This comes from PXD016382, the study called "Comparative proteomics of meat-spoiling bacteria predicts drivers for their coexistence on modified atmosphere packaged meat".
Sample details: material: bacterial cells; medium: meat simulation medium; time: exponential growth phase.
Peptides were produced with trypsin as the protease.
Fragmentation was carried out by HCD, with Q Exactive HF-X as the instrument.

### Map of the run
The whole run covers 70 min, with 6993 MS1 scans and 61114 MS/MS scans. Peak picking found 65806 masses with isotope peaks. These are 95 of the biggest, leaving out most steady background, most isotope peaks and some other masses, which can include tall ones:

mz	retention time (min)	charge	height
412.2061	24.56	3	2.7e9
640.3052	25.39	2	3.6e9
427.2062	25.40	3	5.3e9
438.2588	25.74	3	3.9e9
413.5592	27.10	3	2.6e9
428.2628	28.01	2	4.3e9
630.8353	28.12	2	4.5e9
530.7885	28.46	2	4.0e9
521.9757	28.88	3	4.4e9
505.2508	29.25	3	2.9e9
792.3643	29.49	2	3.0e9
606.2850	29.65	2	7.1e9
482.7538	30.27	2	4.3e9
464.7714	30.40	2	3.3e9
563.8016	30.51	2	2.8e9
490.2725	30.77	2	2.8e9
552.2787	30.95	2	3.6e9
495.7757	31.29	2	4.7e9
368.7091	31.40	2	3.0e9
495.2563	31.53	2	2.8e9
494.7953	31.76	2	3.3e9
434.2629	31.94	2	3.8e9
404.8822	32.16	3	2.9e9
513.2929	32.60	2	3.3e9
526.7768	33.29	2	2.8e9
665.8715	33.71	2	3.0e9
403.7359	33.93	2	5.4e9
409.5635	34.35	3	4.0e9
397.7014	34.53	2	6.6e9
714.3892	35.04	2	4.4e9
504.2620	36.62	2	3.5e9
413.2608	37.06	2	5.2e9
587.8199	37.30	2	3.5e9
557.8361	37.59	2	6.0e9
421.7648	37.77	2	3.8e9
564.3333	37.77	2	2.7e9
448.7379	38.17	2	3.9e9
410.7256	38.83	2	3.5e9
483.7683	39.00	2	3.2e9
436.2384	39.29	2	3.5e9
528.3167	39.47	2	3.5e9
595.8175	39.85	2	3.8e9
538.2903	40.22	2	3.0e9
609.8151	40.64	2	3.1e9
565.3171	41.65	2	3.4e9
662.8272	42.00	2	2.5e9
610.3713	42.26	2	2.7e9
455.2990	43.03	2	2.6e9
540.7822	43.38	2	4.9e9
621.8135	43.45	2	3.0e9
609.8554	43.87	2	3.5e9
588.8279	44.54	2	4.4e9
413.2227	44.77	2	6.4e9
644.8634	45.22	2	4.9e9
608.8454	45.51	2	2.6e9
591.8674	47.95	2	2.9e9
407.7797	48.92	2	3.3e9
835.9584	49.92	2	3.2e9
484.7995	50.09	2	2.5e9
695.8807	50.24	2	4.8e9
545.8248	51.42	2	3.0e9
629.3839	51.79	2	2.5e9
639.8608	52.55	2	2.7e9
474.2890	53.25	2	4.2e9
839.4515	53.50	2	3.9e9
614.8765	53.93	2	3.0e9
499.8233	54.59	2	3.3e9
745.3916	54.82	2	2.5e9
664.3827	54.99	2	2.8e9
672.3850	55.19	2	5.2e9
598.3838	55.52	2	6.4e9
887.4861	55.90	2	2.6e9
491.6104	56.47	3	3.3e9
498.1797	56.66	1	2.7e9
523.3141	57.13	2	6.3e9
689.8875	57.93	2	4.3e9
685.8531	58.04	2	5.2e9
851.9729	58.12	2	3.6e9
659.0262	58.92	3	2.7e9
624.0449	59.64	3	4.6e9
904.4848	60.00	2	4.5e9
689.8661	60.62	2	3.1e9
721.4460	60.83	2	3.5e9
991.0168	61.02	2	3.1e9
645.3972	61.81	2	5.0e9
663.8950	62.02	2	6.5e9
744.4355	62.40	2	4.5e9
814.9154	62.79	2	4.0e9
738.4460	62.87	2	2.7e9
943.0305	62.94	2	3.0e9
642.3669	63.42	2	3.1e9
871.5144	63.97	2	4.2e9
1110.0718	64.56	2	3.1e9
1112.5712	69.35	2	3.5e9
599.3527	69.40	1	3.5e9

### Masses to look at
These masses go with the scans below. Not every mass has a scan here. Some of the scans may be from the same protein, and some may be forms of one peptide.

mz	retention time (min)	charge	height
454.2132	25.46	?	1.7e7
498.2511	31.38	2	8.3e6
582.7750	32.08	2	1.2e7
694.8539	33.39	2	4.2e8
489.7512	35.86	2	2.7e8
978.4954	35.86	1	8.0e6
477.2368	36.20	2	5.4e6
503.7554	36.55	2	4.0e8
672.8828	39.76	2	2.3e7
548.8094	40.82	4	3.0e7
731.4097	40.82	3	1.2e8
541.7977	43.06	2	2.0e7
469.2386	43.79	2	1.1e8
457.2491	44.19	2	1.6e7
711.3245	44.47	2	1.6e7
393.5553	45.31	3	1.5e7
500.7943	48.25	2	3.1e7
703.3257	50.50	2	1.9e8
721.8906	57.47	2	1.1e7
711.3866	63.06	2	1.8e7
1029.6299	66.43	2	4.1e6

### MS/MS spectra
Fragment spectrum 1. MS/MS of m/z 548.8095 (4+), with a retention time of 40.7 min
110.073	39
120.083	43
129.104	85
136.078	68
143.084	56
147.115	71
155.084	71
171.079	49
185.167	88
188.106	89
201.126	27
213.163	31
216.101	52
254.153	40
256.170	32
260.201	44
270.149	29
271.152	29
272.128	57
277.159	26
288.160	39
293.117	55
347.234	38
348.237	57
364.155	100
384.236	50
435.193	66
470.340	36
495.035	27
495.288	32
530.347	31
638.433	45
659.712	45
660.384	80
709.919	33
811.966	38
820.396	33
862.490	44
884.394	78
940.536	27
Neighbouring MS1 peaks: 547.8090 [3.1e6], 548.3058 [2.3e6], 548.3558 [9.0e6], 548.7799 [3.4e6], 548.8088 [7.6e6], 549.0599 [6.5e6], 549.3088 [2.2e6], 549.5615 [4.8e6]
Candidate: NTPGVTGFVGSHGAGSKPAPLLK, probable, 90%
Source protein: Transcription termination/antitermination protein NusG (nusG, A0A2R7ZTQ0)
Peaks accounted for:
y1 147.115
y2 260.201
y4 470.340
y6 638.433
y14++ 660.384
y15++ 709.919
y17++ 811.966
y18++ 862.490
y20++ 940.536
y21+++ 659.712
y21++++ 495.035
b2 216.101
y1-H2O 129.104
a2 188.106
int. PGV 254.153
imm H 110.073
imm F 120.083
y21++++ isotope 495.288

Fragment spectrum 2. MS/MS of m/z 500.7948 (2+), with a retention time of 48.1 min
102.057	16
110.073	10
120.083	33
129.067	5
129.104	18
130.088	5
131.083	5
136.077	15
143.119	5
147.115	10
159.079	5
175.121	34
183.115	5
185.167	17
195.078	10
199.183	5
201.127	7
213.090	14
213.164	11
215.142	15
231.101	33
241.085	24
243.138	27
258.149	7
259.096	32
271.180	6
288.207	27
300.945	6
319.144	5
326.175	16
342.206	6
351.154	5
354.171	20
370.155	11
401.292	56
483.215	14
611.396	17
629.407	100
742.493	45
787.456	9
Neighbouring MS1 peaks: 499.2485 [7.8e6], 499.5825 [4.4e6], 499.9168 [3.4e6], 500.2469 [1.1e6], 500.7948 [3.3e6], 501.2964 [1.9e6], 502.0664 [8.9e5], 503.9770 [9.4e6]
Candidate: EEIEVILR, probable, 85%
Source protein: Transcription termination/antitermination protein NusG (nusG, A0A2R7ZTQ0)
Peaks accounted for:
y1 175.121
y2 288.207
y3 401.292
y5 629.407
y6 742.493
b2 259.096
y2-NH3 271.180
y5-H2O 611.396
b2-H2O 241.085
b3-H2O 354.171
b4-H2O 483.215
a1 102.057
a2 231.101
int. VI-CO 185.167
int. VI 213.164
int. EI-CO 215.142
int. EI 243.138
int. IEV 342.206

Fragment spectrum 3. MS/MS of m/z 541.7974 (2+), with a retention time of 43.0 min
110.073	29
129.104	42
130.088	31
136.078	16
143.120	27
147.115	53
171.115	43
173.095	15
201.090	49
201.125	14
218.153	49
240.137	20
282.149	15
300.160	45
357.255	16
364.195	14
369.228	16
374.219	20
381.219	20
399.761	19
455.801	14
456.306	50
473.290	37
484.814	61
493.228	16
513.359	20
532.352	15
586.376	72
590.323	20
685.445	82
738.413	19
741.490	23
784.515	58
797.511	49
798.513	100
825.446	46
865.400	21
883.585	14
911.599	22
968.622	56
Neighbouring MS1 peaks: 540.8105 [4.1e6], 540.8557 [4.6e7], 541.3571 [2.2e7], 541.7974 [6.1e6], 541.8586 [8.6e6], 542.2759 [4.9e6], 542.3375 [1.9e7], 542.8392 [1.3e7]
Candidate: GSLSTVDYLK, probable, 90%
Source protein: SGNH/GDSL hydrolase family protein (CKN69_02015, A0A2R7ZZ17)
Peaks accounted for:
y1 147.115
y6 738.413
y7 825.446
y1-NH3 130.088
b3-H2O 240.137
imm Y 136.078

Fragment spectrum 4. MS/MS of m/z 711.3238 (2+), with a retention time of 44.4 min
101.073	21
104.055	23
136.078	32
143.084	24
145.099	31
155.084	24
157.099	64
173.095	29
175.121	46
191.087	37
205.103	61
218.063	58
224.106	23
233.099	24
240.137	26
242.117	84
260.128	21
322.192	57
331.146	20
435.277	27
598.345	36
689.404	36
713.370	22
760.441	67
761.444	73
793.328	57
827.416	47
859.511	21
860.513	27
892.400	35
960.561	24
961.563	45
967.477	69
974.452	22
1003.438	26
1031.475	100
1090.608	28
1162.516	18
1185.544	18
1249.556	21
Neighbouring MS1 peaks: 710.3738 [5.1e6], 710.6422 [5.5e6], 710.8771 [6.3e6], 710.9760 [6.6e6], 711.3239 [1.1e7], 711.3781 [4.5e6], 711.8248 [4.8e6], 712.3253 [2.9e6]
Candidate: ATSMGM[Oxidation]NDYIFR, secure, 99%
Source protein: Transcription termination/antitermination protein NusG (nusG, A0A2R7ZTQ0)
Peaks accounted for:
y1 175.121
y2 322.192
y3 435.277
y4 598.345
y5 713.370
y6 827.416
y7 974.452
y8 1031.475
y9 1162.516
y10 1249.556
b2 173.095
b3 260.128
y8-CH4SO 967.477
y10-CH4SO 1185.544
b2-H2O 155.084
b3-H2O 242.117
a2 145.099
imm M 104.055
imm Y 136.078

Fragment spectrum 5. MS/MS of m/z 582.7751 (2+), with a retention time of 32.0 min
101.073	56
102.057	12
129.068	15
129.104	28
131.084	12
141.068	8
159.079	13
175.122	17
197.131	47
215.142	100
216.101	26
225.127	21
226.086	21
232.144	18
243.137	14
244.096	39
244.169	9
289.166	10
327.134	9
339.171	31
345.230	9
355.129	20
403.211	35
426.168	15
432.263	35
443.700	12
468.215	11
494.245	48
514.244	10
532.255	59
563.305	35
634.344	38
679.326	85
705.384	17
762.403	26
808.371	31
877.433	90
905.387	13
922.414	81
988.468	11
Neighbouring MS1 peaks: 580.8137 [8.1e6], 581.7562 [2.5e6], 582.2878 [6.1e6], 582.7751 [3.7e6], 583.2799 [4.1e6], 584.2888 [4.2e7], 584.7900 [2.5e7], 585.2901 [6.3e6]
Candidate: EINEFENNR, secure, 99%
Source protein: SGNH/GDSL hydrolase family protein (CKN69_02015, A0A2R7ZZ17)
Peaks accounted for:
y1 175.122
y2 289.166
y3 403.211
y4 532.255
y5 679.326
y6 808.371
y7 922.414
b2 243.137
y4-H2O 514.244
y7-NH3 905.387
b2-H2O 225.127
b3-H2O 339.171
b4-H2O 468.215
a1 102.057
a2 215.142
int. NE-CO 216.101
int. NE-H2O 226.086
int. NE 244.096

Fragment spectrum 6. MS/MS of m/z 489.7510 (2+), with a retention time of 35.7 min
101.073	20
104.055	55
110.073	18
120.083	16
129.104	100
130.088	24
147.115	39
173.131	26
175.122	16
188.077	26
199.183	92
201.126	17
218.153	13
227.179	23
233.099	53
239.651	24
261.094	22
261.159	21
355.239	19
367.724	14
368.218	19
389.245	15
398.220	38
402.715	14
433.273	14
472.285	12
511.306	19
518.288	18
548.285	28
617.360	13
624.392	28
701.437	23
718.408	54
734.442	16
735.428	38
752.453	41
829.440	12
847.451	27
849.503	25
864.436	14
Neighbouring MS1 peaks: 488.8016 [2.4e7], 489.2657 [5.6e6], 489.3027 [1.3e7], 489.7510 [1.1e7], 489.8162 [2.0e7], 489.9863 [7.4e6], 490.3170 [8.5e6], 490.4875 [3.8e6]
Candidate: METVELEK, secure, 99%
Source protein: Transcription termination/antitermination protein NusG (nusG, A0A2R7ZTQ0)
Peaks accounted for:
y1 147.115
y3 389.245
y4 518.288
y5 617.360
y6 718.408
y7 847.451
b2 261.094
y1-H2O 129.104
y1-NH3 130.088
y7-H2O 829.440
a2 233.099
imm M 104.055
Likely also present: IIQLIHNK (2+, m/z 489.82): b2 227.179, y2 261.159, b3 355.239, y3 398.220, y4 511.306, y5 624.392, y6 752.453

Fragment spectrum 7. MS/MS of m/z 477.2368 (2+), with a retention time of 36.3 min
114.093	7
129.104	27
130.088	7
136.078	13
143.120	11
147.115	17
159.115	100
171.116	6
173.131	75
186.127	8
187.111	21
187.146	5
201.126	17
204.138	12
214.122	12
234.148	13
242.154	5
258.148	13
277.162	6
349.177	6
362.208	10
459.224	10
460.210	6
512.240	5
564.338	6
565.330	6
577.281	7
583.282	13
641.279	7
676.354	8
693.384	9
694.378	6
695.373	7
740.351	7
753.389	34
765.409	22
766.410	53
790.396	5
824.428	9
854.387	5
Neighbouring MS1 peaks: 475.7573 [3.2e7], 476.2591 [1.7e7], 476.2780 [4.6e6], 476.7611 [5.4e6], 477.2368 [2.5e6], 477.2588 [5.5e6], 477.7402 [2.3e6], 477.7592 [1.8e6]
Candidate: VNVDM[Oxidation]FGR, probable, 90%
Source protein: Transcription termination/antitermination protein NusG (nusG, A0A2R7ZTQ0)
Peaks accounted for:
y5 641.279
y6 740.351
y7 854.387
b2 214.122
a2 186.127

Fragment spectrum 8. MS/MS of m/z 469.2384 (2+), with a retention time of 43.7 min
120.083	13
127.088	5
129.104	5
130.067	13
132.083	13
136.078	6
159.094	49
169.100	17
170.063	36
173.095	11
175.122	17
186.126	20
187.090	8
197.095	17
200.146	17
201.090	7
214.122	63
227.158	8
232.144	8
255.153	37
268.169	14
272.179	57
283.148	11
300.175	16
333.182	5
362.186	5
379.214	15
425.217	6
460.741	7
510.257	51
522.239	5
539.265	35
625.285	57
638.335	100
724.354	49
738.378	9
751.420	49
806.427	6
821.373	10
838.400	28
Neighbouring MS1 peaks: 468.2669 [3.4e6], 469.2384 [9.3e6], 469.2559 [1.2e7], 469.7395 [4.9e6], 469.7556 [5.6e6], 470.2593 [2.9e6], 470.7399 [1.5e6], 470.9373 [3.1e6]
Compared with scan 7, the neutral mass is about 16.00 Da lighter. The peaks in common include that scan's b2. Moved by the same mass: scan 7's y5 to 625.285, y6 to 724.354, y7 to 838.400.
Candidate: VNVDMFGR, secure, 99%
Source protein: Transcription termination/antitermination protein NusG (nusG, A0A2R7ZTQ0)
Peaks accounted for:
y1 175.122
y2 232.144
y3 379.214
y4 510.257
y5 625.285
y6 724.354
y7 838.400
b2 214.122
y3-NH3 362.186
y7-NH3 821.373
b2-NH3 197.095
a2 186.126
imm F 120.083

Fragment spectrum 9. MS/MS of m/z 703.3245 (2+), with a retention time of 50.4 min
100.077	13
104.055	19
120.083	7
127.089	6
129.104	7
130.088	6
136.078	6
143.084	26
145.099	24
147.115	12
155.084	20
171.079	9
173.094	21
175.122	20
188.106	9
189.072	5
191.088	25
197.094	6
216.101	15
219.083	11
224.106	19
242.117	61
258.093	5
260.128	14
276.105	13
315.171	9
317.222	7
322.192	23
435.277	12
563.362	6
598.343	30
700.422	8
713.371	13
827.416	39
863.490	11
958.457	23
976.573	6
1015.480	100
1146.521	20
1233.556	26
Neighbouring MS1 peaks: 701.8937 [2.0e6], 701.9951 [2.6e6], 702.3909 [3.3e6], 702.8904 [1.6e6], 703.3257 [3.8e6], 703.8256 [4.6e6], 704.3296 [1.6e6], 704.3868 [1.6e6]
Compared with scan 4, the neutral mass is about 16.00 Da lighter. The peaks in common include that scan's b2, b3, y1, y2, y3, y4, y5 and y6. Moved by the same mass: that scan's y7 to 958.457, y8 to 1015.480, y9 to 1146.521, y10 to 1233.556.
Candidate: ATSMGMNDYIFR, secure, 99%
Source protein: Transcription termination/antitermination protein NusG (nusG, A0A2R7ZTQ0)
Peaks accounted for:
y1 175.122
y2 322.192
y3 435.277
y4 598.343
y5 713.371
y6 827.416
y7 958.457
y8 1015.480
y9 1146.521
y10 1233.556
b2 173.094
b3 260.128
b2-H2O 155.084
b3-H2O 242.117
a2 145.099
int. MG 189.072
int. SM-CO 191.088
int. SM 219.083
int. SMG-H2O 258.093
int. SMG 276.105
imm M 104.055
imm F 120.083
imm Y 136.078

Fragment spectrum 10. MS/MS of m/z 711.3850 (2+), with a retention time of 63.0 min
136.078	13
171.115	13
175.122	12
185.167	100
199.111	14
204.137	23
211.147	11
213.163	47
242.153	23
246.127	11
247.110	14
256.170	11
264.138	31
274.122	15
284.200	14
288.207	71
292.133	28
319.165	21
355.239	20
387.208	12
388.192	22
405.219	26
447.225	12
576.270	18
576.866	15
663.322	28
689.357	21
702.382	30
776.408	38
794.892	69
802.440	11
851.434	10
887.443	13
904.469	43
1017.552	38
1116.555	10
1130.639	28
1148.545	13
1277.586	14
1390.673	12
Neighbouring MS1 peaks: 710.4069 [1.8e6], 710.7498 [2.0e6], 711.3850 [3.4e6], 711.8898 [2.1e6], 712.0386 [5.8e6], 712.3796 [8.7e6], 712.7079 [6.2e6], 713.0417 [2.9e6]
Candidate: QYLLQLMEDIR, secure, 99%
Source protein: SGNH/GDSL hydrolase family protein (CKN69_02015, A0A2R7ZZ17)
Peaks accounted for:
y1 175.122
y2 288.207
y5 663.322
y6 776.408
y7 904.469
y8 1017.552
y9 1130.639
b2 292.133
b3 405.219
y7-NH3 887.443
b2-H2O 274.122
b3-H2O 387.208
b3-NH3 388.192
b9-H2O 1116.555
a2 264.138
precursor-H2O++ 702.382
int. LQ 242.153
int. LLQ 355.239
imm Y 136.078

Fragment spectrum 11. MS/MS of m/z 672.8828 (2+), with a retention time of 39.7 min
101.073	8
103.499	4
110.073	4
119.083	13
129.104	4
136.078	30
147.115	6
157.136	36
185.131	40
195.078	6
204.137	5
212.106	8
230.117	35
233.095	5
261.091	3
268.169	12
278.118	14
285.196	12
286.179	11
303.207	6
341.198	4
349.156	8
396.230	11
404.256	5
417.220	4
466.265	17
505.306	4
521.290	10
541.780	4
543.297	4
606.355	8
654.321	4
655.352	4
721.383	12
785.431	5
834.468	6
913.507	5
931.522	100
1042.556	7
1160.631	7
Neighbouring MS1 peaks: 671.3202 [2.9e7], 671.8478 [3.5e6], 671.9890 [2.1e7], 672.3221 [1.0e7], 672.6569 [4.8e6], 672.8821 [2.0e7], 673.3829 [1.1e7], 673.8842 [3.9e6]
Candidate: ALTQPIDTTSGIK, secure, 99%
Source protein: SGNH/GDSL hydrolase family protein (CKN69_02015, A0A2R7ZZ17)
Peaks accounted for:
y1 147.115
y4 404.256
y5 505.306
y6 606.355
y7 721.383
y8 834.468
y9 931.522
y9++ 466.265
y11 1160.631
b2 185.131
b3 286.179
y1-H2O 129.104
y9-H2O 913.507
y10-NH3 1042.556
y10-H2O++ 521.290
b3-H2O 268.169
b4-H2O 396.230
a2 157.136
int. TQ-H2O 212.106
int. TQ 230.117
imm Q 101.073

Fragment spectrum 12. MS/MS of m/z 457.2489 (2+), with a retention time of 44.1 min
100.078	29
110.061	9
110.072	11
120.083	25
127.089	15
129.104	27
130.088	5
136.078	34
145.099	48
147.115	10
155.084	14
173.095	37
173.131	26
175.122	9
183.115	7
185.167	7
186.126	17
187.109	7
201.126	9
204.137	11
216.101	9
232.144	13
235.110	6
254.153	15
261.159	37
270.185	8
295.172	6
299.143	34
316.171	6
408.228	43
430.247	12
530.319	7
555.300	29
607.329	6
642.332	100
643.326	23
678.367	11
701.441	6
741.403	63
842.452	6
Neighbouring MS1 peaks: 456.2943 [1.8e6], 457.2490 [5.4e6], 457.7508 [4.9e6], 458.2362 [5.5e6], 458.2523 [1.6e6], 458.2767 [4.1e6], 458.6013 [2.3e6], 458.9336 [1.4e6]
Candidate: ATVSFFGGK, secure, 99%
Source protein: SGNH/GDSL hydrolase family protein (CKN69_02015, A0A2R7ZZ17)
Peaks accounted for:
y1 147.115
y2 204.137
y3 261.159
y4 408.228
y5 555.300
y6 642.332
y7 741.403
y8 842.452
b2 173.095
y1-H2O 129.104
y1-NH3 130.088
y2-H2O 186.126
y2-NH3 187.109
b2-H2O 155.084
b3-H2O 254.153
a2 145.099
int. TV-CO 173.131
int. TV-H2O 183.115
int. TV 201.126
int. SF 235.110
imm F 120.083

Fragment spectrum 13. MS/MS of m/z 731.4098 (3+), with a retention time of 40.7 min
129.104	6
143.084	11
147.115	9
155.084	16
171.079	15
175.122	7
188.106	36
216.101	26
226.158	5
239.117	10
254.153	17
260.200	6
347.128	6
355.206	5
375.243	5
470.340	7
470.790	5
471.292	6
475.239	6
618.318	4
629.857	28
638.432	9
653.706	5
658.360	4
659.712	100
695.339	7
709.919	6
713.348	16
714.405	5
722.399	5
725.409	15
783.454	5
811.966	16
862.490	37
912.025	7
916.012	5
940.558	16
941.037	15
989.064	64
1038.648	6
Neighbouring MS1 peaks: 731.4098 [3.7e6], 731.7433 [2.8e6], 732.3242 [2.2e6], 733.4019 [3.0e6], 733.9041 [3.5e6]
The same neutral mass as scan 1, in a different charge state and at about the same time. Recurring here: scan 1's y1, y2, y4, y6, y15++, y17++, y18++ and y21+++.
Candidate: NTPGVTGFVGSHGAGSKPAPLLK, secure, 99%
Source protein: Transcription termination/antitermination protein NusG (nusG, A0A2R7ZTQ0)
Peaks accounted for:
y1 147.115
y2 260.200
y4 470.340
y6 638.432
y11 1038.648
y15++ 709.919
y16++ 783.454
y17++ 811.966
y18++ 862.490
y19++ 912.025
y21++ 989.064
y21+++ 659.712
b2 216.101
y1-H2O 129.104
a2 188.106
precursor-H2O+++ 725.409
int. PG 155.084
int. KP 226.158
int. PGV 254.153

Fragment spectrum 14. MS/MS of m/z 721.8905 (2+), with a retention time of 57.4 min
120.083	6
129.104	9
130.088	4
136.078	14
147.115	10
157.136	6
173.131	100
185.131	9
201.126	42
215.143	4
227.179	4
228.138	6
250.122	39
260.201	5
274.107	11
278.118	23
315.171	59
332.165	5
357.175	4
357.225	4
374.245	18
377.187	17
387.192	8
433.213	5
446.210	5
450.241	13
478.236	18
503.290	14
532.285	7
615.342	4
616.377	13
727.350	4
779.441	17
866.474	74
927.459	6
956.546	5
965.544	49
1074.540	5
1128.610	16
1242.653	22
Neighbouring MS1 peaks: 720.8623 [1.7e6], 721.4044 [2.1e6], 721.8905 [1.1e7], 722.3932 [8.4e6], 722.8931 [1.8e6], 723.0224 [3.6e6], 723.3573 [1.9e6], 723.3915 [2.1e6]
Candidate: SINYVSYLENLK, secure, 99%
Source protein: SGNH/GDSL hydrolase family protein (CKN69_02015, A0A2R7ZZ17)
Peaks accounted for:
y1 147.115
y2 260.201
y3 374.245
y4 503.290
y5 616.377
y6 779.441
y7 866.474
y8 965.544
y9 1128.610
y10 1242.653
b2 201.126
b3 315.171
b4 478.236
y1-H2O 129.104
y1-NH3 130.088
a2 173.131
a4 450.241
int. IN 228.138
int. NY-CO 250.122
int. NY 278.118
int. NYV 377.187
imm Y 136.078

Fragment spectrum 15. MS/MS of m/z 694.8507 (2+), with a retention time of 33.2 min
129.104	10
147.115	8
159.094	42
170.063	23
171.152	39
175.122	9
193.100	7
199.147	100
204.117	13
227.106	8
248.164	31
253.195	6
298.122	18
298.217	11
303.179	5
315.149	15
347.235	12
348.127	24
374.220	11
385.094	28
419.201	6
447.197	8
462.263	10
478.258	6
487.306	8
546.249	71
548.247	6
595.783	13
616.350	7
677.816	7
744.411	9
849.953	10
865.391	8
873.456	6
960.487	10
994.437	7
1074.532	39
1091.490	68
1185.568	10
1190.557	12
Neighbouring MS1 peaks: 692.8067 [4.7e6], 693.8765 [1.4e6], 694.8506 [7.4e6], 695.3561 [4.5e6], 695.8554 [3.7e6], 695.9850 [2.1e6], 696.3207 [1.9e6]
Candidate: VVVPEEEETETK, secure, 99%
Source protein: Transcription termination/antitermination protein NusG (nusG, A0A2R7ZTQ0)
Peaks accounted for:
y1 147.115
y2 248.164
y4 478.258
y7 865.391
y8 994.437
y9 1091.490
y9++ 546.249
y10 1190.557
y10++ 595.783
b2 199.147
b3 298.217
y1-H2O 129.104
a2 171.152
int. PE 227.106

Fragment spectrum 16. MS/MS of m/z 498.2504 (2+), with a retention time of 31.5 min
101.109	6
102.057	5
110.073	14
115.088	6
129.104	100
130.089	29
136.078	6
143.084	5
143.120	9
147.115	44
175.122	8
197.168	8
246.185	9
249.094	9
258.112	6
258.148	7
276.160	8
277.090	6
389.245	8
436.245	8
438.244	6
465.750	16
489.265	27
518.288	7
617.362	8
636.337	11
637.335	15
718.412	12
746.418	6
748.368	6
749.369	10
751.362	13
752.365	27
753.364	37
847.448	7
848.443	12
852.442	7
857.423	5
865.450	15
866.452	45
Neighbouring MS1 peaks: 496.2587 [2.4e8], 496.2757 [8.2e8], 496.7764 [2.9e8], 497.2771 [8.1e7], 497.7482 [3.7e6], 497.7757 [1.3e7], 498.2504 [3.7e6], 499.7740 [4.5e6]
Candidate: M[Oxidation]ETVELEK via the M+1 peak, secure, 99%
Source protein: Transcription termination/antitermination protein NusG (nusG, A0A2R7ZTQ0)
Peaks accounted for:
y1 147.115
y2 276.160
y3 389.245
y4 518.288
y5 617.362
y6 718.412
y7 847.448
b2 277.090
y1-H2O 129.104
y1-NH3 130.089
y2-H2O 258.148
a2 249.094
precursor-CH4SO++ 465.750
imm K 101.109
imm E 102.057

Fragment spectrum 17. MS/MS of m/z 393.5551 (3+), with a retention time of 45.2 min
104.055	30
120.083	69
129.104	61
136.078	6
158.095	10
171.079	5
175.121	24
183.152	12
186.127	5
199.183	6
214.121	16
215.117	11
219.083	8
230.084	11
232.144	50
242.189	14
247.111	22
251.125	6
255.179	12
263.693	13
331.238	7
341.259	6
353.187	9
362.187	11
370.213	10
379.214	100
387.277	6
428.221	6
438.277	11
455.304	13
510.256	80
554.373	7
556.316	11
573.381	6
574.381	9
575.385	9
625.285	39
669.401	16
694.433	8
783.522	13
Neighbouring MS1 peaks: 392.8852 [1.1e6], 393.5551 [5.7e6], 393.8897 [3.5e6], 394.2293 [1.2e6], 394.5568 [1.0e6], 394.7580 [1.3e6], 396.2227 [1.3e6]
Compared with scan 8, the neutral mass is about 241.18 Da heavier. The peaks in common include that scan's y1, y2, y3, y4 and y5. Moved by the same mass: scan 8's b2 to 455.304 (b4 here).
Candidate: LKVNVDMFGR, secure, 98%
Source protein: Transcription termination/antitermination protein NusG (nusG, A0A2R7ZTQ0)
Peaks accounted for:
y1 175.121
y2 232.144
y3 379.214
y4 510.256
y5 625.285
b2 242.189
b3 341.259
b4 455.304
b5 554.373
b6 669.401
y1-NH3 158.095
y2-NH3 215.117
y3-NH3 362.187
b4-NH3 438.277
int. VN-CO 186.127
int. VN 214.121
int. VNVD 428.221
imm M 104.055
imm F 120.083

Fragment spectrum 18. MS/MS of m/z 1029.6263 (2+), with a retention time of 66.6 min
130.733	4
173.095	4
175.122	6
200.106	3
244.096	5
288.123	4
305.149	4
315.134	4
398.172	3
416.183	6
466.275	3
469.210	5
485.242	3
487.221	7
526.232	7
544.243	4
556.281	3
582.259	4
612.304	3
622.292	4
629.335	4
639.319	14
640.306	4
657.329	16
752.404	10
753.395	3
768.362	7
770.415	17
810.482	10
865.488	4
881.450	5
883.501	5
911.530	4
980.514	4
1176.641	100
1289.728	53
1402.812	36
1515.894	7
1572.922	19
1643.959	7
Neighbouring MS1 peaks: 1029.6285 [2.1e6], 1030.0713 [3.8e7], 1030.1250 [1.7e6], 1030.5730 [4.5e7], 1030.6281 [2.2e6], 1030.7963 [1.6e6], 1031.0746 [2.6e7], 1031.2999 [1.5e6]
Candidate: AQLPEALVILVTPPPSTALK, uncertain, 60%
Source protein: SGNH/GDSL hydrolase family protein (CKN69_02015, A0A2R7ZZ17), if the peptide is right
Peaks accounted for:
y8 810.482
y9 911.530
b2 200.106

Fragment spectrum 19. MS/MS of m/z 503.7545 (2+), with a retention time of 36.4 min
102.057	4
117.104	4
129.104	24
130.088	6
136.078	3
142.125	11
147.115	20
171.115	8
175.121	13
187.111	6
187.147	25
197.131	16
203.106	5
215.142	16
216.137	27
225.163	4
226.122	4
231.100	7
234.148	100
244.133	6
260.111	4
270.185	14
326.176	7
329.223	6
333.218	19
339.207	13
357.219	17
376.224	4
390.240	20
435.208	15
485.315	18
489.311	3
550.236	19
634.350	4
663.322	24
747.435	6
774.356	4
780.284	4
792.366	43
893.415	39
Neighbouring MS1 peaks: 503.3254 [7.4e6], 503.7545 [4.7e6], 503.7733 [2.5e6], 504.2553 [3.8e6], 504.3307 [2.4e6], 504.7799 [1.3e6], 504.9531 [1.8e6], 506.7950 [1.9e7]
Candidate: ITEIDMER, secure, 99%
Source protein: Transcription termination/antitermination protein NusG (nusG, A0A2R7ZTQ0)
Peaks accounted for:
y1 175.121
y3 435.208
y4 550.236
y5 663.322
y6 792.366
y7 893.415
b2 215.142
y6-H2O 774.356
b2-H2O 197.131
b3-H2O 326.176
a2 187.147
imm E 102.057

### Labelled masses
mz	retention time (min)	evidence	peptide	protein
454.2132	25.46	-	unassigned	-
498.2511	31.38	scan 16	M[Oxidation]ETVELEK via the M+1 peak	nusG
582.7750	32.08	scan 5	EINEFENNR	SGNH/GDSL hydrolase family protein (A0A2R7ZZ17)
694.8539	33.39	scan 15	VVVPEEEETETK	nusG
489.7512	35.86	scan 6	METVELEK	nusG
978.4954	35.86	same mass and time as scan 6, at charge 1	METVELEK	nusG
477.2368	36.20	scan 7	VNVDM[Oxidation]FGR	nusG
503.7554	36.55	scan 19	ITEIDMER	nusG
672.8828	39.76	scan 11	ALTQPIDTTSGIK	SGNH/GDSL hydrolase family protein (A0A2R7ZZ17)
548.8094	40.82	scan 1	NTPGVTGFVGSHGAGSKPAPLLK	nusG
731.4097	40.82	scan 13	NTPGVTGFVGSHGAGSKPAPLLK	nusG
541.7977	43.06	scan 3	GSLSTVDYLK	SGNH/GDSL hydrolase family protein (A0A2R7ZZ17)
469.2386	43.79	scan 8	VNVDMFGR	nusG
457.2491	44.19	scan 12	ATVSFFGGK	SGNH/GDSL hydrolase family protein (A0A2R7ZZ17)
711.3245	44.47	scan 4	ATSMGM[Oxidation]NDYIFR	nusG
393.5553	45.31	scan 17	LKVNVDMFGR	nusG
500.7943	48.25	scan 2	EEIEVILR	nusG
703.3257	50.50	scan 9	ATSMGMNDYIFR	nusG
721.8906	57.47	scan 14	SINYVSYLENLK	SGNH/GDSL hydrolase family protein (A0A2R7ZZ17)
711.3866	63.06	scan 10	QYLLQLMEDIR	SGNH/GDSL hydrolase family protein (A0A2R7ZZ17)
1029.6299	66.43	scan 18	AQLPEALVILVTPPPSTALK (uncertain)	SGNH/GDSL hydrolase family protein (A0A2R7ZZ17), if the peptide is right

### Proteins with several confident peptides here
- Scans 1, 2, 4, 6, 7, 8, 9, 13, 15, 16, 17 and 19: 8 peptides of Transcription termination/antitermination protein NusG (nusG, A0A2R7ZTQ0). These scans cover residues 1-8, 31-54, 86-116, 149-156 and 159-168 of its 182 residues.
- Scans 3, 5, 10, 11, 12 and 14: 6 peptides of SGNH/GDSL hydrolase family protein (CKN69_02015, A0A2R7ZZ17). These scans cover residues 56-74, 83-91, 167-177, 204-215 and 269-281 of its 281 residues. Scan 18 may belong here too.